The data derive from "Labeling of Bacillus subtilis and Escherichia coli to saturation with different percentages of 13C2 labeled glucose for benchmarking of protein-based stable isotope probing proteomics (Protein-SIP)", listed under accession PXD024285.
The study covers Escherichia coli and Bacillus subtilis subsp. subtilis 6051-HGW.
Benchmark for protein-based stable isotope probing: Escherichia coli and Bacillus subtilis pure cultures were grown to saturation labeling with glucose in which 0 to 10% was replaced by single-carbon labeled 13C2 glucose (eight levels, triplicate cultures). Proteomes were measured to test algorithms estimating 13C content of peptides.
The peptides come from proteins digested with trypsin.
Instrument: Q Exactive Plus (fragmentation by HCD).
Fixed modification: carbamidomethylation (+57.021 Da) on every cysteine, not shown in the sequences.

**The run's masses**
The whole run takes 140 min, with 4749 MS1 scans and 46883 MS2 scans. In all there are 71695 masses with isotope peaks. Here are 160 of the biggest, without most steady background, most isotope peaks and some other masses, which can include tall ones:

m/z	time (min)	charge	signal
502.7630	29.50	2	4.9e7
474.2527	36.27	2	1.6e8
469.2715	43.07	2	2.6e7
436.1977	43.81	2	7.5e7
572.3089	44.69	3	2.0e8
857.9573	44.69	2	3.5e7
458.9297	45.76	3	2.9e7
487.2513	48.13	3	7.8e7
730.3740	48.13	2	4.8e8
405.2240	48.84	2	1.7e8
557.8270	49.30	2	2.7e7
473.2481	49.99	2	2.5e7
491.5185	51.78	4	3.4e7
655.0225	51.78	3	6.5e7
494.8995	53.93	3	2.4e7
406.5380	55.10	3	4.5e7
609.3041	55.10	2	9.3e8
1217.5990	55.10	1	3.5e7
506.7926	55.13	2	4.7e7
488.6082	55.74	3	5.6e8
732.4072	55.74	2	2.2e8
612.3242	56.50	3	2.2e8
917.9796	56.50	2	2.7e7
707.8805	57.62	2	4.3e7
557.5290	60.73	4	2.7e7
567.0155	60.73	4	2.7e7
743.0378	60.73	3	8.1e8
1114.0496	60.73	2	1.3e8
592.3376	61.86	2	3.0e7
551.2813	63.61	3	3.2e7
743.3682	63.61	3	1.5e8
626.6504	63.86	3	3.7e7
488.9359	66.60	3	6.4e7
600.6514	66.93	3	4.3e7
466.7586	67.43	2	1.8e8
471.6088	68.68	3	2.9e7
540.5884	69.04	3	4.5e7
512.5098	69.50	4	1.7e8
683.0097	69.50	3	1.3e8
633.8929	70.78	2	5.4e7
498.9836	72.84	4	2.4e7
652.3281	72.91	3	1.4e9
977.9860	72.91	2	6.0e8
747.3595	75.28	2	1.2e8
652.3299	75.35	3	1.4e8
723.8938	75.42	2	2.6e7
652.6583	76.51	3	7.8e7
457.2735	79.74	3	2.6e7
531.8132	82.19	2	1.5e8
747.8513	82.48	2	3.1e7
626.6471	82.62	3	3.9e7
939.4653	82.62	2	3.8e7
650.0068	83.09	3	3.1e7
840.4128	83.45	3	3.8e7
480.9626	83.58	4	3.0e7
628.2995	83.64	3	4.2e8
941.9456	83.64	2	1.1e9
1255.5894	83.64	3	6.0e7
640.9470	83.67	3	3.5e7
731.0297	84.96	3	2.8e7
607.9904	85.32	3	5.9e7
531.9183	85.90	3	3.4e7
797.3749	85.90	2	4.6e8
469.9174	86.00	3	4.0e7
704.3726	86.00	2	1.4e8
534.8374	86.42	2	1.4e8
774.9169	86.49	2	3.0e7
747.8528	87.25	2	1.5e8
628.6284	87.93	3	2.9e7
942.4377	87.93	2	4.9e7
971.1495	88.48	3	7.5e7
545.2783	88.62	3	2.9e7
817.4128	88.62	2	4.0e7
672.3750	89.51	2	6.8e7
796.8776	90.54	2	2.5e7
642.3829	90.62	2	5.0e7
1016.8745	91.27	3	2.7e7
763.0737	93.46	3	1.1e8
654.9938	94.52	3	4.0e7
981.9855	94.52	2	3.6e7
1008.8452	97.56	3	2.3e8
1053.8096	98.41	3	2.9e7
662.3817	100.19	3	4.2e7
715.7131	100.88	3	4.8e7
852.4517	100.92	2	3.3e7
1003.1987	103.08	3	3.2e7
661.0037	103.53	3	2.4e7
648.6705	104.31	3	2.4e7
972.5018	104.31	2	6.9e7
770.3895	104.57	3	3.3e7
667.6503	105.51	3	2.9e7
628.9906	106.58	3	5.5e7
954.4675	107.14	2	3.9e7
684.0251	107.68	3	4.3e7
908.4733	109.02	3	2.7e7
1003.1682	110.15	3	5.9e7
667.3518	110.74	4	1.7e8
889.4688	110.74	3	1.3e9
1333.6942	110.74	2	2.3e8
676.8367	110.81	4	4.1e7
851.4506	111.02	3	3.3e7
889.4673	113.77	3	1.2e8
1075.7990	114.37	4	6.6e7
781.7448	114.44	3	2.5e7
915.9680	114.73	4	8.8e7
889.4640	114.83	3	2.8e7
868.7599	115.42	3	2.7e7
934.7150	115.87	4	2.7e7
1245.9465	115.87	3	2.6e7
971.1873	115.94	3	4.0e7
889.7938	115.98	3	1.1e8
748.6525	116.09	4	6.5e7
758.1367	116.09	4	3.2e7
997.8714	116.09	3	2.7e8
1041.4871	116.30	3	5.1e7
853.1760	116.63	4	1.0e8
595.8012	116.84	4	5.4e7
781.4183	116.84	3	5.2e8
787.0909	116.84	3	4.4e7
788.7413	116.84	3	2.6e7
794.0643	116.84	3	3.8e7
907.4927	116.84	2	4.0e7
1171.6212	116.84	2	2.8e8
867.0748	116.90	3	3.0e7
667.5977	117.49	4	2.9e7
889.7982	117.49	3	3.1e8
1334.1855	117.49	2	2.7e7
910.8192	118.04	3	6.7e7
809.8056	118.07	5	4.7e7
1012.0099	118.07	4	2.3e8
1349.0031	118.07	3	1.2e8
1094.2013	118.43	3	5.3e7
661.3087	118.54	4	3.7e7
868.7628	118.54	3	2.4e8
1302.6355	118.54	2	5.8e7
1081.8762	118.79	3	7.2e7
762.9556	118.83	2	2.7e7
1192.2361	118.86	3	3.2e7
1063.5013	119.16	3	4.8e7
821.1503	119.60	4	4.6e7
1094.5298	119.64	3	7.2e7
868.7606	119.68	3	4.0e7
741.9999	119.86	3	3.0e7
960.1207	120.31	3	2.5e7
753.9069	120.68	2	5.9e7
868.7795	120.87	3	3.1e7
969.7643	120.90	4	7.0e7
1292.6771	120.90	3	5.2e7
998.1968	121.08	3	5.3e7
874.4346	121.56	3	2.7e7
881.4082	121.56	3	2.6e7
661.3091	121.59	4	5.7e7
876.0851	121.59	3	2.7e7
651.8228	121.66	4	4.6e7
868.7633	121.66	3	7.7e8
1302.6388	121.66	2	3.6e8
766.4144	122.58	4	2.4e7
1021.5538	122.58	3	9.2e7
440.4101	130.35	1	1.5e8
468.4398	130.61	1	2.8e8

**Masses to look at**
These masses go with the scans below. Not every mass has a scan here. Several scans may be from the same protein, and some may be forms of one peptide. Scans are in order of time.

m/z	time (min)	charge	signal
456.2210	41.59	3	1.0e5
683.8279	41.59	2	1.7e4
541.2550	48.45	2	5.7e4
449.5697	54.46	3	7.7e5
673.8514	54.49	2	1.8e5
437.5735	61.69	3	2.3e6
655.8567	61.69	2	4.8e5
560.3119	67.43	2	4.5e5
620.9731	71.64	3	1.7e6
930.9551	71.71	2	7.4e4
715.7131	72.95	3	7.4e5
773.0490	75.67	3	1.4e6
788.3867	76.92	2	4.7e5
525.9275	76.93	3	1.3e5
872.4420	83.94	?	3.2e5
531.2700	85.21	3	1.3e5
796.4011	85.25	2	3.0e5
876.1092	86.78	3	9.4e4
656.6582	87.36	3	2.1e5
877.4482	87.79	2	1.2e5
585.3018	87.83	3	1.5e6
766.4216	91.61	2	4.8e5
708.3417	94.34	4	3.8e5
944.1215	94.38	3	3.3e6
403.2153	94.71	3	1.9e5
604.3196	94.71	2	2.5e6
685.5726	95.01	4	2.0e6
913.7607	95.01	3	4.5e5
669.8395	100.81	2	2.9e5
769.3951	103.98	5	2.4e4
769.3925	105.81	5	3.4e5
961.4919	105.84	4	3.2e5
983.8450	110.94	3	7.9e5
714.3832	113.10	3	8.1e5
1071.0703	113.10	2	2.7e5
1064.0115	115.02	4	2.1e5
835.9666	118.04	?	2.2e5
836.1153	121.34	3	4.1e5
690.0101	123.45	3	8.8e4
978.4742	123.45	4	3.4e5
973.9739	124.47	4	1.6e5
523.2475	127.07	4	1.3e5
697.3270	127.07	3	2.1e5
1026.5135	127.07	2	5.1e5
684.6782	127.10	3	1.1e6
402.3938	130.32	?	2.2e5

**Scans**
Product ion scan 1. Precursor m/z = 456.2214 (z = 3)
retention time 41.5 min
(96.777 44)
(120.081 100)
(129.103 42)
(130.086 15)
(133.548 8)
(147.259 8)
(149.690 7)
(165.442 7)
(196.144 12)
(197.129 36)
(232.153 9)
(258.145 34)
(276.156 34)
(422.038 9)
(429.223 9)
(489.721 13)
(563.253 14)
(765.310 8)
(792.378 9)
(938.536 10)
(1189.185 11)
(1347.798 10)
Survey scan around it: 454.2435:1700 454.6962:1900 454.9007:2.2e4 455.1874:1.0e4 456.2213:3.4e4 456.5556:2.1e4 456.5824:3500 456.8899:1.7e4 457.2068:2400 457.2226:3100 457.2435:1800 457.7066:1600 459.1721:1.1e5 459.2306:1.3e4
What each peak is:
120.081  imm. F
129.103  y1-H2O
130.086  y1-NH3
258.145  y2-H2O
276.156  y2
489.721  y9++
563.253  y10++
792.378  y7
Leading candidate: QLFGESEGKDEK (highly likely)
Protein: Glucose-6-phosphate isomerase (pgi, P80860)

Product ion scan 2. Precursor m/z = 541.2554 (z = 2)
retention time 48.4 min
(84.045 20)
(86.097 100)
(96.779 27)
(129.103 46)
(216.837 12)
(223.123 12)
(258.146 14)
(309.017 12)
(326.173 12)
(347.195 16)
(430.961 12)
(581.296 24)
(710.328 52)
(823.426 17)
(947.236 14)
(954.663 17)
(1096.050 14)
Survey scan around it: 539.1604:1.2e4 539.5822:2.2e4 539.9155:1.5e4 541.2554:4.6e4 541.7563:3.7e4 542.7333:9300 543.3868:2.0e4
What each peak is:
84.045  imm. E-H2O
86.097  imm. L/I
129.103  y1-H2O
258.146  y2-H2O
347.195  y3
581.296  y5
710.328  y6
823.426  y7
Leading candidate: EEIEAYAEK (almost certain)
Protein: Tyrosine--tRNA ligase 1 (tyrS1, P22326)

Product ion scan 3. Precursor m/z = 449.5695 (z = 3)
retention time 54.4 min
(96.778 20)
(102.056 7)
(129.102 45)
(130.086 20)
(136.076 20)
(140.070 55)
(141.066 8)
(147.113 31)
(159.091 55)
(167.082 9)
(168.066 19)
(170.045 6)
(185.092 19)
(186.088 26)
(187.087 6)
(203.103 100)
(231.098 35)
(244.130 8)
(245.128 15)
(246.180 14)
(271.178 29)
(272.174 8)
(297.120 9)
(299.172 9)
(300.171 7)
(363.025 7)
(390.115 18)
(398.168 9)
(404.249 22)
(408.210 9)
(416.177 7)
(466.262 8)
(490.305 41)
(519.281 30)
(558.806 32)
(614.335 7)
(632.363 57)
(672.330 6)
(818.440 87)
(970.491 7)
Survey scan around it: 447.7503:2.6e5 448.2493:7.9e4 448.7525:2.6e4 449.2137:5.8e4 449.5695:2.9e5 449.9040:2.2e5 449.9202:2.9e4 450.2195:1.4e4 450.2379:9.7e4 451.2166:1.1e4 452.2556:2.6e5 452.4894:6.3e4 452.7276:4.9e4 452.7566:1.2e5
What each peak is:
102.056  imm. E
129.102  y1-H2O
130.086  y1-NH3
147.113  y1
159.091  imm. W
186.088  internal GGA
203.103  a2
231.098  b2
244.130  internal DK
272.174  internal IW-CO
299.172  internal GGAI
300.171  internal IW
398.168  b5-H2O
404.249  y3
416.177  b5
466.262  y7++
519.281  y4
558.806  y10++
632.363  y5
818.440  y6
Leading candidate: TEGGAIWLDKEK (almost certain)
Protein: Tyrosine--tRNA ligase 1 (tyrS1, P22326)

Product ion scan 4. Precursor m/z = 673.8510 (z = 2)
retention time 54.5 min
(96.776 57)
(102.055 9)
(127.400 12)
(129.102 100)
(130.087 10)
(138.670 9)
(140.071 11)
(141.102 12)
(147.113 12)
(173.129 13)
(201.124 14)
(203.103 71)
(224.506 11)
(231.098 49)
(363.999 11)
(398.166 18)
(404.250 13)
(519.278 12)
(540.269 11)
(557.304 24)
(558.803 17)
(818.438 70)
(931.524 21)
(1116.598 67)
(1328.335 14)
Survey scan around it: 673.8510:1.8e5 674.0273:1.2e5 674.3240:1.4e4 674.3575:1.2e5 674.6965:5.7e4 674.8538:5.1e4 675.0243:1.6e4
The same neutral mass as scan 3, in a different charge state and at about the same time. Shared peaks include that scan's b2, y1, y3, y4, y6 and y10++.
What each peak is:
102.055  imm. E
129.102  y1-H2O
130.087  y1-NH3
147.113  y1
203.103  a2
231.098  b2
398.166  b5-H2O
404.250  y3
519.278  y4
558.803  y10++
818.438  y6
931.524  y7
1116.598  y10
Leading candidate: TEGGAIWLDKEK (almost certain)
Protein: Tyrosine--tRNA ligase 1 (tyrS1, P22326)

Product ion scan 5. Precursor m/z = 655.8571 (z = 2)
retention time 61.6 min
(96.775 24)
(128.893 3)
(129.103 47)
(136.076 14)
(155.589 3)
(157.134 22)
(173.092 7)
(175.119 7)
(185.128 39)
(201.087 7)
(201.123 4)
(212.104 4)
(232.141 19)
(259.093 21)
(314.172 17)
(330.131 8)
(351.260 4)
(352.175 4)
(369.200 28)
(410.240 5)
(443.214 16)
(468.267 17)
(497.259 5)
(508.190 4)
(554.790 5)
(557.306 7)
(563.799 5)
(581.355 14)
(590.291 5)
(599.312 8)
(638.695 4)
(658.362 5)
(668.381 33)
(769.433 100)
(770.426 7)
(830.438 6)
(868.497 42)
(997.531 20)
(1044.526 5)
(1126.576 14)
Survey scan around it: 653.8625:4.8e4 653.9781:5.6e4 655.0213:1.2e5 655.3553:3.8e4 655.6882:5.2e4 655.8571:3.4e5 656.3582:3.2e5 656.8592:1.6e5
What each peak is:
157.134  a2
173.092  internal AE-CO
175.119  y1
185.128  b2
201.087  internal AE
201.123  internal VT
232.141  y2
259.093  internal EE
314.172  b3
330.131  internal AEE
352.175  y3-NH3
369.200  y3
443.214  b4
468.267  y4
554.790  y10-H2O++
563.799  y10++
581.355  y5
599.312  y11++
668.381  y6
769.433  y7
868.497  y8
997.531  y9
1126.576  y10
Leading candidate: LAEEVTSLVHGR (almost certain)
Protein: Tyrosine--tRNA ligase 1 (tyrS1, P22326)

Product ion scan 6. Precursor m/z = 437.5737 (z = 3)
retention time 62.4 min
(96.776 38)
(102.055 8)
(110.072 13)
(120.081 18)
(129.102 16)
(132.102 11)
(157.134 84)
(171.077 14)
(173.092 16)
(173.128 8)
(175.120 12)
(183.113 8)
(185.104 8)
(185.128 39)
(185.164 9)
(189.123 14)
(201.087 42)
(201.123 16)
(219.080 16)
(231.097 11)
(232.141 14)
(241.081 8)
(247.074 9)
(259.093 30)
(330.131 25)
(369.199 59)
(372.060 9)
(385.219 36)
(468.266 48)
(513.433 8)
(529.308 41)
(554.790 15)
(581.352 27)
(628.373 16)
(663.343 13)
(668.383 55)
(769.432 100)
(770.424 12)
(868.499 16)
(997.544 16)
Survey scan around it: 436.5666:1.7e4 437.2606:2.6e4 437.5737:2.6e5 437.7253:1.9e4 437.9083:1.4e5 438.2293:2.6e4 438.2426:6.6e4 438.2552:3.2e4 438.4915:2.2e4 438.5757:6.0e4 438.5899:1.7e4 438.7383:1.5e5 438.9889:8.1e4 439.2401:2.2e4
The same neutral mass as scan 5, at another charge. Recurring here: scan 5's y2, y3, y4, y5, y6, y7, y8 and y9.
What each peak is:
102.055  imm. E
110.072  imm. H
157.134  a2
173.092  internal AE-CO
173.128  internal VT-CO
175.120  y1
183.113  internal VT-H2O
185.104  y3++
185.128  b2
201.087  internal AE
201.123  internal VT
231.097  internal EE-CO
232.141  y2
241.081  internal EE-H2O
259.093  internal EE
330.131  internal AEE
369.199  y3
385.219  y7++
468.266  y4
554.790  y10-H2O++
581.352  y5
668.383  y6
769.432  y7
868.499  y8
997.544  y9
Leading candidate: LAEEVTSLVHGR (almost certain)
Protein: Tyrosine--tRNA ligase 1 (tyrS1, P22326)

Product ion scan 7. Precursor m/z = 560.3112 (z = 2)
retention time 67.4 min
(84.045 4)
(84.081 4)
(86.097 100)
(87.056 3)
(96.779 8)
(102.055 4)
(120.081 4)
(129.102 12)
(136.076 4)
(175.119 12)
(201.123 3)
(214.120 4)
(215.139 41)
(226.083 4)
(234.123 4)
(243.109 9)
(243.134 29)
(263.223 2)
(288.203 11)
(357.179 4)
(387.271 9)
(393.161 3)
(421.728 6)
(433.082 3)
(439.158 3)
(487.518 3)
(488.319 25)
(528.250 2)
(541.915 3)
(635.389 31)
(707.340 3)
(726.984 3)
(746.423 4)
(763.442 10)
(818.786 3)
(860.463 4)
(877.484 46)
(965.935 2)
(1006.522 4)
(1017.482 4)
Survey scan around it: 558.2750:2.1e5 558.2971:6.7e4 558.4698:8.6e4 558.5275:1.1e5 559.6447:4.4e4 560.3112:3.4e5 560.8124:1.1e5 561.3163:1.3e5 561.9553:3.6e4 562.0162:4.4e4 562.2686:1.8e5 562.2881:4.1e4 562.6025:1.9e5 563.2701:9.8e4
What each peak is:
84.045  imm. E-H2O
86.097  imm. L/I
87.056  imm. N
102.055  imm. E
120.081  imm. F
175.119  y1
201.123  internal TV
215.139  a2
243.109  internal NQ
243.134  b2
288.203  y2
357.179  b3
387.271  y3
488.319  y4
635.389  y5
746.423  y6-NH3
763.442  y6
860.463  y7-NH3
877.484  y7
1006.522  y8
Leading candidate: IENQFTVLR (almost certain)
Protein: Tyrosine--tRNA ligase 1 (tyrS1, P22326)

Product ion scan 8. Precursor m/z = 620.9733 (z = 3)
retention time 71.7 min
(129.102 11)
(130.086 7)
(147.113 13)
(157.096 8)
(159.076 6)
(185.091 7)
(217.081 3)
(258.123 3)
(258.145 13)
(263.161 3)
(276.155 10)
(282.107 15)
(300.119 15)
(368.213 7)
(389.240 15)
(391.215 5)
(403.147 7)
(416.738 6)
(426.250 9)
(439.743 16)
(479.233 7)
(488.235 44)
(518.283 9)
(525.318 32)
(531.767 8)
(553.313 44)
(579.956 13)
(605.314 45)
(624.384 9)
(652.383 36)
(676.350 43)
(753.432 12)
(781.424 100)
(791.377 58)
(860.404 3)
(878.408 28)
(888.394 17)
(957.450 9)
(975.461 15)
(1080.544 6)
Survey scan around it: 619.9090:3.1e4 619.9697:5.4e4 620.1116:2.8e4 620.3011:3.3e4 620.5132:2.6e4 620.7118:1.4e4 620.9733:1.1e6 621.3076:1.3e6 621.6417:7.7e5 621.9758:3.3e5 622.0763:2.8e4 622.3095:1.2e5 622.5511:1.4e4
What each peak is:
129.102  y1-H2O
130.086  y1-NH3
147.113  y1
258.145  y2-H2O
276.155  y2
389.240  y3
518.283  y4
605.314  y5
860.404  b8-H2O
878.408  b8
1080.544  y9
Leading candidate: (-17.03)-QYTYGKGPKYSSELEK (highly likely)
Protein: IS3 family transposase (QL281_19030, A0AAQ3EQA1)

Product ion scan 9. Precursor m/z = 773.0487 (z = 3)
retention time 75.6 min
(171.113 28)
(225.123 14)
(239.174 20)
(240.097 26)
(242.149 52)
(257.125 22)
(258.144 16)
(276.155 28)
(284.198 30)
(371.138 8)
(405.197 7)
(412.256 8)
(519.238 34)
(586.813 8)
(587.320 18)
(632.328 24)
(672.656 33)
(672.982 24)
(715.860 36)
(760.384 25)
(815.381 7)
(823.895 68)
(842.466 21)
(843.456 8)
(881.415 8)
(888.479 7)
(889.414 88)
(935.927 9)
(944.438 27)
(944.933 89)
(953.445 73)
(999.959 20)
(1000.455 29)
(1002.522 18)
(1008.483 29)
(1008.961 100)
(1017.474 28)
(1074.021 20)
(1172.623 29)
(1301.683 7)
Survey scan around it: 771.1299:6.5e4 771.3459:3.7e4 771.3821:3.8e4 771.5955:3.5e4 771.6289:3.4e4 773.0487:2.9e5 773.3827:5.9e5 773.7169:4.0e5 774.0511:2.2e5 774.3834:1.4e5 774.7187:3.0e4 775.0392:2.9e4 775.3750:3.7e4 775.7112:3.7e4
What each peak is:
171.113  b2
242.149  internal IQ
257.125  internal QQ
258.144  y2-H2O
276.155  y2
284.198  b3
405.197  y3
412.256  b4
519.238  y4
586.813  y10++
632.328  y5
715.860  y12++
760.384  y6
815.381  y14-NH3++
823.895  y14++
888.479  y7
889.414  y15++
944.438  y16-H2O++
944.933  y16-NH3++
953.445  y16++
1002.522  y8
1008.483  y17-H2O++
1008.961  y17-NH3++
1017.474  y17++
1074.021  y18++
1172.623  y10
1301.683  y11
Leading candidate: GLIQQMTDEEGLNKQLNEEK (almost certain)
Protein: Tyrosine--tRNA ligase 1 (tyrS1, P22326)

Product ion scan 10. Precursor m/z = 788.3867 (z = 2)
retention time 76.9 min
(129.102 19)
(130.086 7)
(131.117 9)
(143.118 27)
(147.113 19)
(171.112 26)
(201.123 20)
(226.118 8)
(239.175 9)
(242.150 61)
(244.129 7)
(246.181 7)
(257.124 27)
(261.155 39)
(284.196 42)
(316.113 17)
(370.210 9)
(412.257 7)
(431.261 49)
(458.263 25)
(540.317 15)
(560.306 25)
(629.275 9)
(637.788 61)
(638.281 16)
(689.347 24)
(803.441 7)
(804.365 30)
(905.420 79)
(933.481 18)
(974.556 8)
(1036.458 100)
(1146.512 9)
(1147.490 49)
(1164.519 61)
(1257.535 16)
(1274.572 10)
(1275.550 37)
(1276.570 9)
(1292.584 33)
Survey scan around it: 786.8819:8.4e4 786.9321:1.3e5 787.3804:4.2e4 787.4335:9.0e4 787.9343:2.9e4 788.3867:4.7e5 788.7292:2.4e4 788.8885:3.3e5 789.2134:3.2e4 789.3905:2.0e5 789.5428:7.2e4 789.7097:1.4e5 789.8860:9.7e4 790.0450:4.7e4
Relative to scan 9, the neutral mass is about 741.37 Da lighter. The peaks in common include that scan's b2, b3 and b4. Moved by the same mass: scan 9's y7 to 147.113 (y1 here), y8 to 261.155 (y2 here), y10 to 431.261 (y4 here), y11 to 560.306 (y5 here).
What each peak is:
129.102  y1-H2O
130.086  y1-NH3
143.118  a2
147.113  y1
171.112  b2
242.150  internal IQ
244.129  y2-NH3
257.124  internal QQ
261.155  y2
284.196  b3
316.113  internal EEG
370.210  internal IQQ
412.257  b4
431.261  y4
540.317  b5
560.306  y5
637.788  y11-H2O++
638.281  y11-NH3++
689.347  y6
804.365  y7
905.420  y8
1036.458  y9
1146.512  y10-H2O
1147.490  y10-NH3
1164.519  y10
1274.572  y11-H2O
1275.550  y11-NH3
1292.584  y11
Leading candidate: GLIQQMTDEEGLNK (almost certain)
Protein: Tyrosine--tRNA ligase 1 (tyrS1, P22326)

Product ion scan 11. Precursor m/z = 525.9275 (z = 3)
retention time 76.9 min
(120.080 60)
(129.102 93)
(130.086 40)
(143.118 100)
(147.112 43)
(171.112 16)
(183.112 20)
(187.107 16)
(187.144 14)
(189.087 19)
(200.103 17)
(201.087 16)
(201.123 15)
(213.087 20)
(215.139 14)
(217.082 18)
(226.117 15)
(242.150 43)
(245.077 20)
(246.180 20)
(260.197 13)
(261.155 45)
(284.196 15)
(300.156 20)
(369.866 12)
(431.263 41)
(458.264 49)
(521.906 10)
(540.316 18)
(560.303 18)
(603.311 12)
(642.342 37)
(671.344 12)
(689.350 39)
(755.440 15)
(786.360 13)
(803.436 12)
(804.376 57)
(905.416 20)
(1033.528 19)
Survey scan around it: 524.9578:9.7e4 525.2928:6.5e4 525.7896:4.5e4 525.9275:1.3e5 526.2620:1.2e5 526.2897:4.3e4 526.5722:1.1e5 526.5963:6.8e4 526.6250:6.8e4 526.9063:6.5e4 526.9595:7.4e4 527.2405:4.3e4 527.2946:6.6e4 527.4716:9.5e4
Same neutral mass as scan 10, at another charge and at about the same time. The peaks in common include that scan's b5, y1, y2, y4, y5, y6, y7 and y8.
What each peak is:
129.102  y1-H2O
130.086  y1-NH3
143.118  a2
147.112  y1
171.112  b2
189.087  internal TD-CO
217.082  internal TD
242.150  internal IQ
245.077  internal DE
261.155  y2
284.196  b3
300.156  internal EGL
431.263  y4
540.316  b5
560.303  y5
671.344  b6
689.350  y6
786.360  y7-H2O
804.376  y7
905.416  y8
Leading candidate: GLIQQMTDEEGLNK (almost certain)
Protein: Tyrosine--tRNA ligase 1 (tyrS1, P22326)

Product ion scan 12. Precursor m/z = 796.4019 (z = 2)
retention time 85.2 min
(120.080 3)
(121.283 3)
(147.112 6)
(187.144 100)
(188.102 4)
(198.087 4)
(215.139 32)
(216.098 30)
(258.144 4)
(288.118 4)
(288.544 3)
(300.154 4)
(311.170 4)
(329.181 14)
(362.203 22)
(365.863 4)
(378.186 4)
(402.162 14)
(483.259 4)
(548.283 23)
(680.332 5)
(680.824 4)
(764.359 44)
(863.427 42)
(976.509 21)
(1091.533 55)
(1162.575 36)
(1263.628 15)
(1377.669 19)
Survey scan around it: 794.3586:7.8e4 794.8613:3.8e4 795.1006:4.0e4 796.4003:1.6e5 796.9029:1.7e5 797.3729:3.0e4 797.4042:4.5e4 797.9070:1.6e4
What each peak is:
147.112  y1
187.144  a2
188.102  internal NT-CO
198.087  internal NT-H2O
215.139  b2
216.098  internal NT
258.144  y2-NH3
288.118  internal TAD
300.154  internal ADI
311.170  b3-H2O
329.181  b3
362.203  y3
402.162  internal NTAD
483.259  b5-H2O
548.283  y4
680.332  y12-H2O++
680.824  y12-NH3++
764.359  y6
863.427  y7
976.509  y8
1091.533  y9
1162.575  y10
1263.628  y11
1377.669  y12
Leading candidate: TLNTADIVSEWSQK (almost certain)
Protein: Tyrosine--tRNA ligase 1 (tyrS1, P22326)

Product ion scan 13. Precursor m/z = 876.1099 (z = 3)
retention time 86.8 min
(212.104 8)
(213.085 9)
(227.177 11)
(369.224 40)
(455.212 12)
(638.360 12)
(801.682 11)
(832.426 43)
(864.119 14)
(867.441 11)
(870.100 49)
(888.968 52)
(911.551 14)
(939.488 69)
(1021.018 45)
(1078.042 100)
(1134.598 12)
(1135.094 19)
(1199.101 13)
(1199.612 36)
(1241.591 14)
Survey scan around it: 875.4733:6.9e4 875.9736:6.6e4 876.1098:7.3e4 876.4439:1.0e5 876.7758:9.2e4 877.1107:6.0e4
What each peak is:
212.104  b2-H2O
213.085  b2-NH3
455.212  b4-NH3
638.360  y10++
832.426  y14++
870.100  prec-H2O+++
888.968  y15++
939.488  y16++
1021.018  y17++
1078.042  y18++
1134.598  y19++
1135.094  y19++ iso1
1199.101  y20++
Leading candidate: QTEINYTLSGEDRIENQFTVLR (highly likely)
Protein: Tyrosine--tRNA ligase 1 (tyrS1, P22326)

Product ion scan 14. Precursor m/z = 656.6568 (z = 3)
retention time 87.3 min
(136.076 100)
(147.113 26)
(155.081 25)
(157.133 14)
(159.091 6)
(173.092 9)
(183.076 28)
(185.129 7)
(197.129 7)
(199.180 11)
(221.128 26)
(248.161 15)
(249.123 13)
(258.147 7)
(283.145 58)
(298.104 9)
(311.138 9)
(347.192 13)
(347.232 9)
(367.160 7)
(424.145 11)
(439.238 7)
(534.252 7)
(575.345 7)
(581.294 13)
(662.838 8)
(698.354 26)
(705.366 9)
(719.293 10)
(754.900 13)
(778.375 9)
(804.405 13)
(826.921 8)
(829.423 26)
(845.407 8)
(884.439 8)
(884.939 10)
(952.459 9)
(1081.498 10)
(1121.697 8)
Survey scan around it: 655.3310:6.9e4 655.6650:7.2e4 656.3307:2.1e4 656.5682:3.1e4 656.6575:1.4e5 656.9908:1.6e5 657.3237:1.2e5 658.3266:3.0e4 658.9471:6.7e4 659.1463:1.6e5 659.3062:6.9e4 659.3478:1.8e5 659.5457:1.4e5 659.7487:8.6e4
What each peak is:
136.076  imm. Y
147.113  y1
221.128  internal FT-CO
249.123  internal FT
258.147  y2-H2O
283.145  a2
311.138  b2
347.192  y3
581.294  y5
705.366  y12++
829.423  y14++
952.459  y8
1081.498  y9
Leading candidate: YFTFLSKEEIEAYAEK (highly likely)
Protein: Tyrosine--tRNA ligase 1 (tyrS1, P22326)

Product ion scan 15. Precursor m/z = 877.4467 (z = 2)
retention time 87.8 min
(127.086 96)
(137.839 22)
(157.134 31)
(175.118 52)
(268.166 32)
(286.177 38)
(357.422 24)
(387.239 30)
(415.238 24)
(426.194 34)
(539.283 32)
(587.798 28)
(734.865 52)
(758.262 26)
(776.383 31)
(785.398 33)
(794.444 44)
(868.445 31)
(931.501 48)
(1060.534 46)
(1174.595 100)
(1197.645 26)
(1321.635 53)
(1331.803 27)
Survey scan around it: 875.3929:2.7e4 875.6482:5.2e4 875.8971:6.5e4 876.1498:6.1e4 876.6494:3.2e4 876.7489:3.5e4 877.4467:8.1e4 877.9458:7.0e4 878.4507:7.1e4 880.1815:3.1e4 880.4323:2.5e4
What each peak is:
157.134  a2
175.118  y1
268.166  b3-H2O
286.177  b3
415.238  b4-H2O
587.798  y9++
734.865  y11++
776.383  y12-H2O++
785.398  y12++
794.444  y6
868.445  prec-H2O++
931.501  y7
1060.534  y8
1174.595  y9
1321.635  y10
Leading candidate: ALTFFNEHELTYLR (almost certain)
Protein: Glucose-6-phosphate isomerase (pgi, P80860)

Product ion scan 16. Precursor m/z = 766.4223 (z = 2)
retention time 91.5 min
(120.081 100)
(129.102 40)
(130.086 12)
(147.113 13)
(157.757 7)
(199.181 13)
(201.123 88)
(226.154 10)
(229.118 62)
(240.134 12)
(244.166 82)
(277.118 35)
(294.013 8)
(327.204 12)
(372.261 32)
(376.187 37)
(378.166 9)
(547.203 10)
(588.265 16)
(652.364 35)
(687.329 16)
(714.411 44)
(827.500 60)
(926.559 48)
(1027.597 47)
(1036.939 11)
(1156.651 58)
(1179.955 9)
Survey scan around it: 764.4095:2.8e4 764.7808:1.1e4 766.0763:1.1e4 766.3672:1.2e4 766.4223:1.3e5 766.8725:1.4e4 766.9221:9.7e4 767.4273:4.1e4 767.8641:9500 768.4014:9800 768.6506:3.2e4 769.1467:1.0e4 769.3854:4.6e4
What each peak is:
120.081  imm. F
129.102  y1-H2O
130.086  y1-NH3
147.113  y1
201.123  a2
226.154  y2-H2O
229.118  b2
244.166  y2
277.118  internal FE
327.204  internal VLN
372.261  y3
376.187  b3
378.166  internal FET
588.265  b5-H2O
652.364  y11++
687.329  b6-H2O
714.411  y6
827.500  y7
926.559  y8
1027.597  y9
1156.651  y10
Leading candidate: DLFETVLNVEKPK (almost certain)
Protein: Glucose-6-phosphate isomerase (pgi, P80860)

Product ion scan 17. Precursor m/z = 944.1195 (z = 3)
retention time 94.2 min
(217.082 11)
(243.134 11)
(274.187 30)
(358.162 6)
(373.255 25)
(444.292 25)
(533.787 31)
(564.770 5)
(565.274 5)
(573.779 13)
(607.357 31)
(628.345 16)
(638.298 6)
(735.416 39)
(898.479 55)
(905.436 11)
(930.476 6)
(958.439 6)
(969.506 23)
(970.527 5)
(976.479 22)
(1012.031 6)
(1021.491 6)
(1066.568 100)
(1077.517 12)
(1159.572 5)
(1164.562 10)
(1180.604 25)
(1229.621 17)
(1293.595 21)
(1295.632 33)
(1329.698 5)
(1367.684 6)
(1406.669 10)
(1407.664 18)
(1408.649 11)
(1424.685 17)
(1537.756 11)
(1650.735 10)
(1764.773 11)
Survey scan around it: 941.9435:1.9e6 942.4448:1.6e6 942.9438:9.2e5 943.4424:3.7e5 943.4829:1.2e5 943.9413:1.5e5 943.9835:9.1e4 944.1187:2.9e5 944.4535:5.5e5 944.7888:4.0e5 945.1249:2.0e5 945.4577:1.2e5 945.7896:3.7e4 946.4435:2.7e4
What each peak is:
217.082  internal SE
243.134  internal EL
274.187  y2
358.162  internal LED
373.255  y3
444.292  y4
533.787  y9++
573.779  b12-H2O++
607.357  y5
638.298  b13-H2O++
735.416  y6
898.479  y7
905.436  b9
958.439  b19-NH3++
969.506  y8
976.479  b10
1066.568  y9
1077.517  b11
1164.562  b12
1180.604  y10
1293.595  b13
1295.632  y11
1406.669  b14
1407.664  y12-NH3
1424.685  y12
1537.756  y13
1650.735  b16
1764.773  b17
Leading candidate: GALDASKDFATSELEDNPAYQYAVVR (almost certain)
Protein: Glucose-6-phosphate isomerase (pgi, P80860)

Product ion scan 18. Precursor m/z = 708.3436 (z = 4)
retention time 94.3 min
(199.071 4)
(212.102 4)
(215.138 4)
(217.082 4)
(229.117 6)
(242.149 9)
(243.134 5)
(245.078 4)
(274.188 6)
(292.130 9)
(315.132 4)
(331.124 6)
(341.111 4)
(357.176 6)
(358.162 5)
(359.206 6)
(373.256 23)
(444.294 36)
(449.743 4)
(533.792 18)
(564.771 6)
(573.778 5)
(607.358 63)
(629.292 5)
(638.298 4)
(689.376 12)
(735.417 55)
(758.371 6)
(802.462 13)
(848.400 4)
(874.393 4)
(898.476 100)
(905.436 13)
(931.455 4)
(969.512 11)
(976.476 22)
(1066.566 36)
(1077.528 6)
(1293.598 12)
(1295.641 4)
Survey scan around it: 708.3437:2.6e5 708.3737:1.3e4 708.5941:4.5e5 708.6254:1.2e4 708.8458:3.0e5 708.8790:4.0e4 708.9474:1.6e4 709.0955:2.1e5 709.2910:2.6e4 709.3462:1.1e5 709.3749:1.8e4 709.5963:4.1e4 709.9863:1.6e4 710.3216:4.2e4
The same neutral mass as scan 17, at another charge and at about the same time. Recurring here: scan 17's y4, y5, y6, y7, y8, y9, y9++ and y11.
What each peak is:
199.071  internal SE-H2O
212.102  internal NP
215.138  internal EL-CO
217.082  internal SE
229.117  internal LD
242.149  b3
243.134  internal EL
245.078  internal ED
274.188  y2
292.130  internal YQ
357.176  b4
358.162  internal LED
373.256  y3
444.294  y4
449.743  y7++
533.792  y9++
573.778  b12-H2O++
607.358  y5
638.298  b13-H2O++
735.417  y6
758.371  b8
874.393  b17-NH3++
898.476  y7
905.436  b9
969.512  y8
976.476  b10
1066.566  y9
1077.528  b11
1293.598  b13
1295.641  y11
Leading candidate: GALDASKDFATSELEDNPAYQYAVVR (almost certain)
Protein: Glucose-6-phosphate isomerase (pgi, P80860)

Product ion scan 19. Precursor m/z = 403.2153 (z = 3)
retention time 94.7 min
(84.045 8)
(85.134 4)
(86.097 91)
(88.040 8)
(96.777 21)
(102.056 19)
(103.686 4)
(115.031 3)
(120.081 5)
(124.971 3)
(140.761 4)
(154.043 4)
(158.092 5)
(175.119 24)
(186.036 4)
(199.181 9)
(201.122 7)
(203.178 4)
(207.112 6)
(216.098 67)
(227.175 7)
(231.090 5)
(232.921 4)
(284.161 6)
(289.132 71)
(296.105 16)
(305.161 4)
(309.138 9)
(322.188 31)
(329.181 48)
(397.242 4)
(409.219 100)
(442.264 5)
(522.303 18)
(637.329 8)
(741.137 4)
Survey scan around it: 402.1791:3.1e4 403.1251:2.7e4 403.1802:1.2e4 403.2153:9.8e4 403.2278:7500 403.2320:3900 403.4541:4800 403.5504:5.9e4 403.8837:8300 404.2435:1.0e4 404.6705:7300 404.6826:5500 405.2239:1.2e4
What each peak is:
84.045  imm. E-H2O
86.097  imm. L/I
88.040  imm. D
102.056  imm. E
120.081  imm. F
158.092  y1-NH3
175.119  y1
199.181  internal LL-CO
201.122  internal LS
216.098  b2
227.175  internal LL
305.161  y2-NH3
322.188  y2
329.181  b3
409.219  y3
442.264  b4
522.303  y4
637.329  y5
Leading candidate: TNLLEDLSFR (almost certain)
Protein: Tyrosine--tRNA ligase 1 (tyrS1, P22326)

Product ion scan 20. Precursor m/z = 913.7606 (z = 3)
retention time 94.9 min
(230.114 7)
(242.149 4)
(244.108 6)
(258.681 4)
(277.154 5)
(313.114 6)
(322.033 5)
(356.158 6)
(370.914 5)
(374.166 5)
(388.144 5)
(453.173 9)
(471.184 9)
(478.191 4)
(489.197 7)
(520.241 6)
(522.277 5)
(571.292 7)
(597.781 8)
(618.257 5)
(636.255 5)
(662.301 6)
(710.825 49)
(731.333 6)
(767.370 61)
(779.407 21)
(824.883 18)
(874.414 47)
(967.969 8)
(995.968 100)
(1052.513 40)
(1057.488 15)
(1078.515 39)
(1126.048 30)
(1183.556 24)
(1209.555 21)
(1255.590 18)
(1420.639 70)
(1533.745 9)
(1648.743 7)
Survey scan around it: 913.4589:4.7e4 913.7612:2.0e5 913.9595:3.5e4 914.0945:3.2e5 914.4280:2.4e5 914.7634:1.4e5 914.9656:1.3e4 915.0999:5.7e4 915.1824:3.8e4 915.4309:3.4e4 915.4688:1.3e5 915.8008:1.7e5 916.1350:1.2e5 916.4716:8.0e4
What each peak is:
230.114  b3
244.108  internal GW
356.158  b5-H2O
374.166  b5
471.184  b6-H2O
489.197  b6
520.241  y8-H2O++
522.277  y4
597.781  y9++
618.257  b7-H2O
636.255  b7
662.301  y10++
710.825  y11++
731.333  b8-H2O
767.370  y12++
779.407  y6
824.883  y13++
874.414  y14++
995.968  y16++
1052.513  y17++
1057.488  y8
1126.048  y18++
1183.556  y19++
1255.590  y21++
1420.639  y11
1533.745  y12
1648.743  y13
Leading candidate: TGAGSDFLGWVDLPEHYDKEEFAR (almost certain)
Protein: Glucose-6-phosphate isomerase (pgi, P80860)

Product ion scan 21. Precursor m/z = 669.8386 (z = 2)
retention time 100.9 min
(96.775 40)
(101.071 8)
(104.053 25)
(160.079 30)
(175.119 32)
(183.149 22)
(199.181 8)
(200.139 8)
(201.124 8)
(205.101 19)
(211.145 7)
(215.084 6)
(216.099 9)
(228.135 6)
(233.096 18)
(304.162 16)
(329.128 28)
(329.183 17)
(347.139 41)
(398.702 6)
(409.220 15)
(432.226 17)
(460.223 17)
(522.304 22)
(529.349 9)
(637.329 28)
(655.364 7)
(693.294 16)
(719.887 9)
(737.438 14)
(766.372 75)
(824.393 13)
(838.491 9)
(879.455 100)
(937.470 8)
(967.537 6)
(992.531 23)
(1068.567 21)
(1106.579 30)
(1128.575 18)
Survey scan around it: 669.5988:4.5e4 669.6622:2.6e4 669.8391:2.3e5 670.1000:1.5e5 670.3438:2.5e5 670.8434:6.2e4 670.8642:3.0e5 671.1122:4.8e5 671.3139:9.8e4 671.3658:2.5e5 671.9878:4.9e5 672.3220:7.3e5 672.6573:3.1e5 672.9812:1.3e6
Against scan 19, this peptide measures about 131.04 Da heavier. Recurring here: that scan's y1, y3, y4 and y5. Shifted by that mass: scan 19's b2 to 347.139 (b3 here), b3 to 460.223 (b4 here).
What each peak is:
104.053  imm. M
175.119  y1
200.139  internal NL-CO
201.124  internal LS
205.101  a2
215.084  b2-H2O
216.099  internal TN
228.135  internal NL
233.096  b2
329.128  b3-H2O
329.183  internal TNL
347.139  b3
409.220  y3
432.226  a4
460.223  b4
522.304  y4
637.329  y5
766.372  y6
879.455  y7
992.531  y8
1106.579  y9
Leading candidate: MTNLLEDLSFR (almost certain)
Protein: Tyrosine--tRNA ligase 1 (tyrS1, P22326)

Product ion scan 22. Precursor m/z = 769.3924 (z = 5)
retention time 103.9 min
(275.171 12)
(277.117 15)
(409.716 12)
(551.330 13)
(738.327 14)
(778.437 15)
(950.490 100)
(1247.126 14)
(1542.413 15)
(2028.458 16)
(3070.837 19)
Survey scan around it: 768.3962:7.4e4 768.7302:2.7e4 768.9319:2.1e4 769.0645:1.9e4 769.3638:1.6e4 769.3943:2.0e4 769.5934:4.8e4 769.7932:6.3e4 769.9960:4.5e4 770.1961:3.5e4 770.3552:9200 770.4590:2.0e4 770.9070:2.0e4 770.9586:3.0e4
What each peak is:
275.171  y3
277.117  internal FE
778.437  y7
950.490  y9
Leading candidate: DLFETVLNVEKPKHELTIEEADNDLDGLNYLAGK (about even)
Protein: Glucose-6-phosphate isomerase (pgi, P80860), if the peptide is right

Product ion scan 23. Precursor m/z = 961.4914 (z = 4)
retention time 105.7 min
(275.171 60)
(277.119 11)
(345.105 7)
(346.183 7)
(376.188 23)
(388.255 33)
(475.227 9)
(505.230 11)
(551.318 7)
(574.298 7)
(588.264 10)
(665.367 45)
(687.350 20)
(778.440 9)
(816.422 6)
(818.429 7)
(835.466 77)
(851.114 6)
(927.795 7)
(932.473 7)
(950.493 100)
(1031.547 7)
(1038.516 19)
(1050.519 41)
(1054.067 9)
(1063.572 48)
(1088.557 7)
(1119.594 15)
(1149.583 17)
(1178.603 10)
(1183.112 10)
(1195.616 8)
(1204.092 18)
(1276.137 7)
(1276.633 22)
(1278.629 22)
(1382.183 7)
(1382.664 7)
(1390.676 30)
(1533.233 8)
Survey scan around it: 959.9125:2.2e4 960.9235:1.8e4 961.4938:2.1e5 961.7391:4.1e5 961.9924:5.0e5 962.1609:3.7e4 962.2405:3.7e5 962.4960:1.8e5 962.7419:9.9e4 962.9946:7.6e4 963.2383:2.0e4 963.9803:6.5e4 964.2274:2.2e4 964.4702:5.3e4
What each peak is:
275.171  y3
277.119  internal FE
345.105  internal DND
376.188  b3
388.255  y4
505.230  b4
551.318  y5
588.264  b5-H2O
665.367  y6
778.440  y7
818.429  b7
835.466  y8
851.114  b22+++
932.473  b8
950.493  y9
1031.547  b9
1054.067  b18++
1063.572  y10
1178.603  y11
1183.112  b20++
1276.137  b22++
1382.183  b24-NH3++
1390.676  b24++
1533.233  b27++
Leading candidate: DLFETVLNVEKPKHELTIEEADNDLDGLNYLAGK (almost certain)
Protein: Glucose-6-phosphate isomerase (pgi, P80860)
Probable second peptide in the scan: SLEEGQEVSFEIVEGNR, 2+, precursor 961.45. Ions: y3 346.183, y4 475.227, y5 574.298, y7 816.422, y9 1050.519, y10 1149.583, y11 1278.629

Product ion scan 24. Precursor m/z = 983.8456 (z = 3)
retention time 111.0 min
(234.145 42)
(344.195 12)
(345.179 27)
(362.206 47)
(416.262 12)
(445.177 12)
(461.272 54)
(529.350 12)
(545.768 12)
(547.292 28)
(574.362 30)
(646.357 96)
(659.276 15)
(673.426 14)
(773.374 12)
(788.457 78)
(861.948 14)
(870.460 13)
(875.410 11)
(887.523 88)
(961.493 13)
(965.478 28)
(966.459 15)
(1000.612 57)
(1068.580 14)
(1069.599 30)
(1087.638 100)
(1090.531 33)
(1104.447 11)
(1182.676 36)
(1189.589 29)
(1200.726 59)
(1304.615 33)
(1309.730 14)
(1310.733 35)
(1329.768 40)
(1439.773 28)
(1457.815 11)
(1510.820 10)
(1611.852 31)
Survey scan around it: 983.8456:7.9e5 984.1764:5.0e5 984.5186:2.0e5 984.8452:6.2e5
What each peak is:
234.145  y2
344.195  y3-H2O
345.179  y3-NH3
362.206  y3
445.177  internal PSME
461.272  y4
545.768  b10++
547.292  b5
574.362  y5
646.357  b6
659.276  internal PSMEVD
673.426  y6
788.457  y7
875.410  b16++
887.523  y8
961.493  b9
966.459  b18-H2O++
1000.612  y9
1087.638  y10
1090.531  b10
1189.589  b11
1200.726  y11
1304.615  b12
1329.768  y12
1457.815  y13
Leading candidate: VGFKDVPSMEVDSTQELSLVDVLVQSK (almost certain)
Protein: Tyrosine--tRNA ligase 1 (tyrS1, P22326)

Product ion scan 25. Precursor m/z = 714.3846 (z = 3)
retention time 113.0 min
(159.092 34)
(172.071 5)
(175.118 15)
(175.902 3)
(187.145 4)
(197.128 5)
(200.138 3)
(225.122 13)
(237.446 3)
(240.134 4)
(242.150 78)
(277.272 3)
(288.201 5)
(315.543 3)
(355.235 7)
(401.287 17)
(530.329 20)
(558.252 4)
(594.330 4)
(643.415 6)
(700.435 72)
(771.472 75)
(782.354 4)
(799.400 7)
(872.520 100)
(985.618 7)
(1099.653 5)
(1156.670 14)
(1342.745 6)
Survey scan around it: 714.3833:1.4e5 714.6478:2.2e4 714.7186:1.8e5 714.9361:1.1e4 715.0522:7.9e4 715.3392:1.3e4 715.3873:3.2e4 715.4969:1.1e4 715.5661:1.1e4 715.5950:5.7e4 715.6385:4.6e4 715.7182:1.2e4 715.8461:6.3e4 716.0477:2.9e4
What each peak is:
159.092  imm. W
172.071  internal GN
175.118  y1
225.122  b2-NH3
242.150  b2
288.201  y2
355.235  b3
401.287  y3
530.329  y4
643.415  y5
700.435  y6
771.472  y7
799.400  b8
872.520  y8
985.618  y9
1099.653  y10
1156.670  y11
1342.745  y12
Leading candidate: LQIGGSDQWGNITAGLELIR (almost certain)
Protein: Tyrosine--tRNA ligase 1 (tyrS1, P22326)

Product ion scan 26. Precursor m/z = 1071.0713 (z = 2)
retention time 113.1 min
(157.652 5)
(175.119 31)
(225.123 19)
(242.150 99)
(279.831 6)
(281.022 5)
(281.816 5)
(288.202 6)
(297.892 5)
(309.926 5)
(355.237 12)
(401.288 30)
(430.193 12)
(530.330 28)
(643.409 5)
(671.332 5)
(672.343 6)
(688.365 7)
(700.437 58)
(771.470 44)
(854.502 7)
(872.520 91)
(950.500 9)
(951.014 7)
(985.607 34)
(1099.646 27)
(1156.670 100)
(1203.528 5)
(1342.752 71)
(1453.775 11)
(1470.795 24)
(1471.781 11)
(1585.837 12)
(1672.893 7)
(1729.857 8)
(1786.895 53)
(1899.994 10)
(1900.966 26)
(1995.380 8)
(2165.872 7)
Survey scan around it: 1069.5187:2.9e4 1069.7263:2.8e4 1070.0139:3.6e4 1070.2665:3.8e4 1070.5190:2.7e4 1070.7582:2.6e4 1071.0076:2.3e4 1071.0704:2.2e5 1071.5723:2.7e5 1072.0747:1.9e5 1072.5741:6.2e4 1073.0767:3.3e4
Same neutral mass as scan 25, at another charge and at about the same time. The peaks in common include that scan's y5, y6, y7, y8, y9, y10, y11 and y12.
What each peak is:
175.119  y1
225.123  b2-NH3
242.150  b2
288.202  y2
355.237  b3
401.288  y3
530.330  y4
643.409  y5
671.332  b7
700.437  y6
771.470  y7
854.502  y8-H2O
872.520  y8
950.500  y18++
985.607  y9
1099.646  y10
1156.670  y11
1342.752  y12
1453.775  y13-NH3
1470.795  y13
1585.837  y14
1672.893  y15
1729.857  y16
1786.895  y17
1899.994  y18
Leading candidate: LQIGGSDQWGNITAGLELIR (almost certain)
Protein: Tyrosine--tRNA ligase 1 (tyrS1, P22326)

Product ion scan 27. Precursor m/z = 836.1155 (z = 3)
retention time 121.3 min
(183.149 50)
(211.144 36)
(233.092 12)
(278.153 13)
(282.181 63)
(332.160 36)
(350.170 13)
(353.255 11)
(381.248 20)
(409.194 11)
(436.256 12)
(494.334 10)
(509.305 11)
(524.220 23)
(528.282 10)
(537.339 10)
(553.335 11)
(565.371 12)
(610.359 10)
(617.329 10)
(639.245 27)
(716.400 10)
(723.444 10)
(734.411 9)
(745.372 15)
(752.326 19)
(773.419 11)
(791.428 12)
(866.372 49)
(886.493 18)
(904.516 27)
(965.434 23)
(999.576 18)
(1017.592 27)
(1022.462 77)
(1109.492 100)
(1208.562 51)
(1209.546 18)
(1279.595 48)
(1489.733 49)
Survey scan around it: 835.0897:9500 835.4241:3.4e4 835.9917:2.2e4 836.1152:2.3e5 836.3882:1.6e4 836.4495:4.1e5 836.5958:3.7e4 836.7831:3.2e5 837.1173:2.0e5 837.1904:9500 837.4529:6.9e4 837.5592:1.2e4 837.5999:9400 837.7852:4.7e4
What each peak is:
183.149  internal LP-CO
211.144  internal LP
233.092  b2-H2O
278.153  y2
282.181  internal PIA
332.160  b3-H2O
350.170  b3
381.248  internal GLLP
409.194  y3
524.220  y4
617.329  b6-H2O
639.245  y5
716.400  b7-H2O
734.411  b7
745.372  y14++
752.326  y6
773.419  b8-H2O
791.428  b8
866.372  y7
886.493  b9-H2O
904.516  b9
965.434  y8
999.576  b10-H2O
1017.592  b10
1022.462  y9
1109.492  y10
1208.562  y11
1279.595  y12
1489.733  y14
Leading candidate: YSVLTAVGLLPIAVSGVNIDDMMK (almost certain)
Protein: Glucose-6-phosphate isomerase (pgi, P80860)

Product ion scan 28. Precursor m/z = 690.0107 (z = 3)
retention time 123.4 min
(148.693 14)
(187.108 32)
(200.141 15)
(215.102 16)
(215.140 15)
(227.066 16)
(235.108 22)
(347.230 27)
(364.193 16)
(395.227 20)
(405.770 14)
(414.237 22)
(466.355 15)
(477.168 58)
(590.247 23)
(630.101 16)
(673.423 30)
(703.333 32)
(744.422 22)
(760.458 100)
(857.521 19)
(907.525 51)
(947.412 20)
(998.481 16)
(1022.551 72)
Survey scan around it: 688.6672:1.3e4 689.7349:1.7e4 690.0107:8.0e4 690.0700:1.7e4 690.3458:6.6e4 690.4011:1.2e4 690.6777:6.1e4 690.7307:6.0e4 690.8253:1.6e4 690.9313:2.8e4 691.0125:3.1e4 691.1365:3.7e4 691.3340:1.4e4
What each peak is:
187.108  a2
215.102  b2
215.140  y4-NH3++
235.108  internal FS
347.230  y3
414.237  internal SINV
477.168  b4
590.247  b5
673.423  y6
703.333  b6
760.458  y7
907.525  y8
947.412  b8
1022.551  y9
Leading candidate: DVM(+15.99)DLLEDVDFSINVISK (almost certain)
Protein: Glucose-6-phosphate isomerase (pgi, P80860)

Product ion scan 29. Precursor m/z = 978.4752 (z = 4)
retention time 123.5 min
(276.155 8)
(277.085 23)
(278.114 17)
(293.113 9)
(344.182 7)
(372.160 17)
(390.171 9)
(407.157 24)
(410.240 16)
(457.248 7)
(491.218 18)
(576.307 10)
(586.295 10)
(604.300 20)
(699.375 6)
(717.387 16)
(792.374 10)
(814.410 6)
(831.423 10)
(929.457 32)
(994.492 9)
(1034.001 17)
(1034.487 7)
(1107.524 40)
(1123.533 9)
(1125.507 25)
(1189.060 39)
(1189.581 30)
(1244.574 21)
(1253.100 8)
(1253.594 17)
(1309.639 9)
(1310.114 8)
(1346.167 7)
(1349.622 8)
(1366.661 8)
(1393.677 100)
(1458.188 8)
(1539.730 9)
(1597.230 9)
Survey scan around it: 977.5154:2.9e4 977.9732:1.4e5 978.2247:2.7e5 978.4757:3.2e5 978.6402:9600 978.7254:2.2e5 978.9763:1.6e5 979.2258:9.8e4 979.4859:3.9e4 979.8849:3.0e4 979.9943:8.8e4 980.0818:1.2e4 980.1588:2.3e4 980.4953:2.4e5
What each peak is:
276.155  y2
277.085  internal EM(+15.99)
278.114  internal NY
293.113  internal YE
344.182  b3
372.160  internal IEM(+15.99)-H2O
390.171  internal IEM(+15.99)
407.157  internal NYE
410.240  internal PALQ
491.218  b4
576.307  y5
586.295  b5-H2O
604.300  b5
699.375  b6-H2O
717.387  b6
792.374  y7
814.410  b7-NH3
831.423  b7
929.457  y23+++
994.492  b8
1034.001  y17++
1107.524  y18++
1123.533  b9
1125.507  y10
1189.060  y19++
1244.574  y20-NH3++
1253.100  y20++
1253.594  y20++ iso1
1309.639  y21++
1349.622  y12-NH3
1366.661  y12
1393.677  y23++
1458.188  y24++
1539.730  y25++
Leading candidate: TIEM(+15.99)LINYEPALQYFAEWWKQLFGESEGKDEK at M+2 (almost certain)
Protein: Glucose-6-phosphate isomerase (pgi, P80860)

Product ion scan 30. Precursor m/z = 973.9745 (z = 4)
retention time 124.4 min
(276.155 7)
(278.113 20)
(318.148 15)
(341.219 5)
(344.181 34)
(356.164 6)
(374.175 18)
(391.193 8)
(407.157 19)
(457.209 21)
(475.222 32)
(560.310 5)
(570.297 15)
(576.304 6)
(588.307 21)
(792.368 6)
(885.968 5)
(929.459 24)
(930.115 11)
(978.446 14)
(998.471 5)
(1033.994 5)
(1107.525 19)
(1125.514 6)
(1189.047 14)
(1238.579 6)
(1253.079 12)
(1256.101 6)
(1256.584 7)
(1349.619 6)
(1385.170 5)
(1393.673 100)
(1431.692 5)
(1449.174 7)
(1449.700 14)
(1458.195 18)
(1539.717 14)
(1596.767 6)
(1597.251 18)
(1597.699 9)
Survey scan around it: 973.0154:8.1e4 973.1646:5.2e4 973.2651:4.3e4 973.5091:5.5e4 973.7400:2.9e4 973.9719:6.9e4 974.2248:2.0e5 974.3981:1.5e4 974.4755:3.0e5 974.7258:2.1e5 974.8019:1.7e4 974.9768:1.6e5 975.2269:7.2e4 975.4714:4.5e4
What each peak is:
276.155  y2
278.113  internal NY
341.219  internal LIN
344.181  b3
356.164  internal IEM-H2O
374.175  internal IEM
407.157  internal NYE
457.209  b4-H2O
475.222  b4
560.310  a5
570.297  b5-H2O
576.304  y5
588.307  b5
792.368  y7
929.459  y23+++
978.446  y9
998.471  y16++
1033.994  y17++
1107.525  b9
1125.514  y10
1189.047  y19++
1238.579  y11
1253.079  y20++
1349.619  y12-NH3
1385.170  y23-NH3++
1393.673  y23++
1449.174  y24-H2O++
1449.700  b23-NH3++
1458.195  y24++
1539.717  y25++
1596.767  y26++
Leading candidate: TIEMLINYEPALQYFAEWWKQLFGESEGKDEK (almost certain)
Protein: Glucose-6-phosphate isomerase (pgi, P80860)

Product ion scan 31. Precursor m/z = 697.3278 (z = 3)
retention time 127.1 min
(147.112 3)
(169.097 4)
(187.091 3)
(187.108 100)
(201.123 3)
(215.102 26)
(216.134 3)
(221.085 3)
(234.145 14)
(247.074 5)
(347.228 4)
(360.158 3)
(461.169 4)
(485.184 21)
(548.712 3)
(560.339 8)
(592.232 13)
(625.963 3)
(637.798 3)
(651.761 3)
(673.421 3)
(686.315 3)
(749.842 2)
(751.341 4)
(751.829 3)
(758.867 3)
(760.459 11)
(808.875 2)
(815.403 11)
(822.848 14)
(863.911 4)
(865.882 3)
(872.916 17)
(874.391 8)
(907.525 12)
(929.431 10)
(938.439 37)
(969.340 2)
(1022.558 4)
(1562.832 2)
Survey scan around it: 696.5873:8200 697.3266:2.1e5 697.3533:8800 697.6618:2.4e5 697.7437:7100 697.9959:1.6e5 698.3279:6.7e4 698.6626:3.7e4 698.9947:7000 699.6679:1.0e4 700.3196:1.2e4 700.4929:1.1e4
Relative to scan 28, the neutral mass is about 21.95 Da heavier. Shared peaks include that scan's b2, y3, y6, y7, y8 and y9.
What each peak is:
147.112  y1
187.108  a2
201.123  internal SI
215.102  b2
216.134  y2-H2O
234.145  y2
247.074  internal MD
347.228  y3
360.158  internal MDL
461.169  b4
560.339  y5
625.963  y16+++
637.798  y11++
673.421  y6
758.867  y13++
760.459  y7
815.403  y14++
863.911  y15-H2O++
872.916  y15++
907.525  y8
929.431  y16-H2O++
938.439  y16++
969.340  b8
1022.558  y9
Leading candidate: DVMDLLEDVDFSINVISK with a calcium ion in place of two protons (+37.947 Da); the site is not settled (highly likely)
Protein: Glucose-6-phosphate isomerase (pgi, P80860)

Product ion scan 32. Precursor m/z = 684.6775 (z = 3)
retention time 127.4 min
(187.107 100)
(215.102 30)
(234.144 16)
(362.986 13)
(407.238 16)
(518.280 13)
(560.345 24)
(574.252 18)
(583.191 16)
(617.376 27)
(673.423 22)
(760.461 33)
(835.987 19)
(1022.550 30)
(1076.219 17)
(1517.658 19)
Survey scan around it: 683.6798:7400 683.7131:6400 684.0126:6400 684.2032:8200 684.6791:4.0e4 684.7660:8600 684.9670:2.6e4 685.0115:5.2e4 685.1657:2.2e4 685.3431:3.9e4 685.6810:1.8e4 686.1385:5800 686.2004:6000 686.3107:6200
Against scan 28, this peptide measures about 16.00 Da lighter. Shared peaks include scan 28's b2, y6, y7 and y9. Moved by the same mass: that scan's b5 to 574.252.
What each peak is:
187.107  a2
215.102  b2
234.144  y2
560.345  y5
574.252  b5
673.423  y6
760.461  y7
1022.550  y9
Leading candidate: DVMDLLEDVDFSINVISK (highly likely)
Protein: Glucose-6-phosphate isomerase (pgi, P80860)

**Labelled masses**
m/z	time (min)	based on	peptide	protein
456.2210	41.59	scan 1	QLFGESEGKDEK	pgi
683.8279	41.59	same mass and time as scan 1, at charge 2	QLFGESEGKDEK	pgi
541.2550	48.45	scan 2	EEIEAYAEK	tyrS1
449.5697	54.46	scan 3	TEGGAIWLDKEK	tyrS1
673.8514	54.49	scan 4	TEGGAIWLDKEK	tyrS1
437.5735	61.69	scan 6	LAEEVTSLVHGR	tyrS1
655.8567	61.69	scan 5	LAEEVTSLVHGR	tyrS1
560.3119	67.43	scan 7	IENQFTVLR	tyrS1
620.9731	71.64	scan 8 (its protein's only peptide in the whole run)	(-17.03)-QYTYGKGPKYSSELEK	IS3 family transposase (A0AAQ3EQA1) (rests on one peptide)
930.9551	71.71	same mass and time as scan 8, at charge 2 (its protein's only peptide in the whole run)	(-17.03)-QYTYGKGPKYSSELEK	IS3 family transposase (A0AAQ3EQA1) (rests on one peptide)
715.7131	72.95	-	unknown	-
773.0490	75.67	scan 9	GLIQQMTDEEGLNKQLNEEK	tyrS1
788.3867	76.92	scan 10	GLIQQMTDEEGLNK	tyrS1
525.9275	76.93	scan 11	GLIQQMTDEEGLNK	tyrS1
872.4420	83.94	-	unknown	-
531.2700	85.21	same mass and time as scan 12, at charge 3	TLNTADIVSEWSQK	tyrS1
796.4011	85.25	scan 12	TLNTADIVSEWSQK	tyrS1
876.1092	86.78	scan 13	QTEINYTLSGEDRIENQFTVLR	tyrS1
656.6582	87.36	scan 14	YFTFLSKEEIEAYAEK	tyrS1
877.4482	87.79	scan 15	ALTFFNEHELTYLR	pgi
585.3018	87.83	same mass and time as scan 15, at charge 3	ALTFFNEHELTYLR	pgi
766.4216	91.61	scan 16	DLFETVLNVEKPK	pgi
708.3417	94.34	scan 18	GALDASKDFATSELEDNPAYQYAVVR	pgi
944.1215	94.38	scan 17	GALDASKDFATSELEDNPAYQYAVVR	pgi
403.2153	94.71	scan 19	TNLLEDLSFR	tyrS1
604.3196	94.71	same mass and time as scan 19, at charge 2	TNLLEDLSFR	tyrS1
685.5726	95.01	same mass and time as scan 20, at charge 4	TGAGSDFLGWVDLPEHYDKEEFAR	pgi
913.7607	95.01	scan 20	TGAGSDFLGWVDLPEHYDKEEFAR	pgi
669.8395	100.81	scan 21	MTNLLEDLSFR	tyrS1
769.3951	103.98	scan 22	DLFETVLNVEKPKHELTIEEADNDLDGLNYLAGK (uncertain)	pgi, if the peptide is right
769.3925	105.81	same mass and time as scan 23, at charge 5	DLFETVLNVEKPKHELTIEEADNDLDGLNYLAGK	pgi
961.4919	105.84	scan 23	DLFETVLNVEKPKHELTIEEADNDLDGLNYLAGK	pgi
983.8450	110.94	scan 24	VGFKDVPSMEVDSTQELSLVDVLVQSK	tyrS1
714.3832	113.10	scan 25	LQIGGSDQWGNITAGLELIR	tyrS1
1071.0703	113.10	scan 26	LQIGGSDQWGNITAGLELIR	tyrS1
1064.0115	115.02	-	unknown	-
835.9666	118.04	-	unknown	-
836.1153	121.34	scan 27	YSVLTAVGLLPIAVSGVNIDDMMK	pgi
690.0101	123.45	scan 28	DVM(+15.99)DLLEDVDFSINVISK	pgi
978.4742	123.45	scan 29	TIEM(+15.99)LINYEPALQYFAEWWKQLFGESEGKDEK at M+2	pgi
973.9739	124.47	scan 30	TIEMLINYEPALQYFAEWWKQLFGESEGKDEK	pgi
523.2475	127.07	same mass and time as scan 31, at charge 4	DVMDLLEDVDFSINVISK + a calcium ion in place of two protons (+37.947 Da) (site open)	pgi
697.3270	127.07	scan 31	DVMDLLEDVDFSINVISK with a calcium ion in place of two protons (+37.947 Da) (unlocalised)	pgi
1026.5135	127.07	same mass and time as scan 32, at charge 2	DVMDLLEDVDFSINVISK	pgi
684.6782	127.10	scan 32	DVMDLLEDVDFSINVISK	pgi
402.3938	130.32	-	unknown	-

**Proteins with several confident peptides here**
- Scans 1, 15, 16, 17, 18, 20, 23, 27, 28, 29, 30, 31 and 32: 9 peptides of Glucose-6-phosphate isomerase (pgi, P80860). These scans cover residues 11-24, 38-61, 127-144, 208-257, 266-297 and 323-356 of its 450 residues. Scan 22 may belong here too.
- Scans 2, 3, 4, 5, 6, 7, 9, 10, 11, 12, 13, 14, 19, 21, 24, 25 and 26: 13 peptides of Tyrosine--tRNA ligase 1 (tyrS1, P22326). These scans cover residues 1-31, 88-101, 189-208, 236-247, 271-286, 300-311, 339-365 and 389-410 of its 422 residues.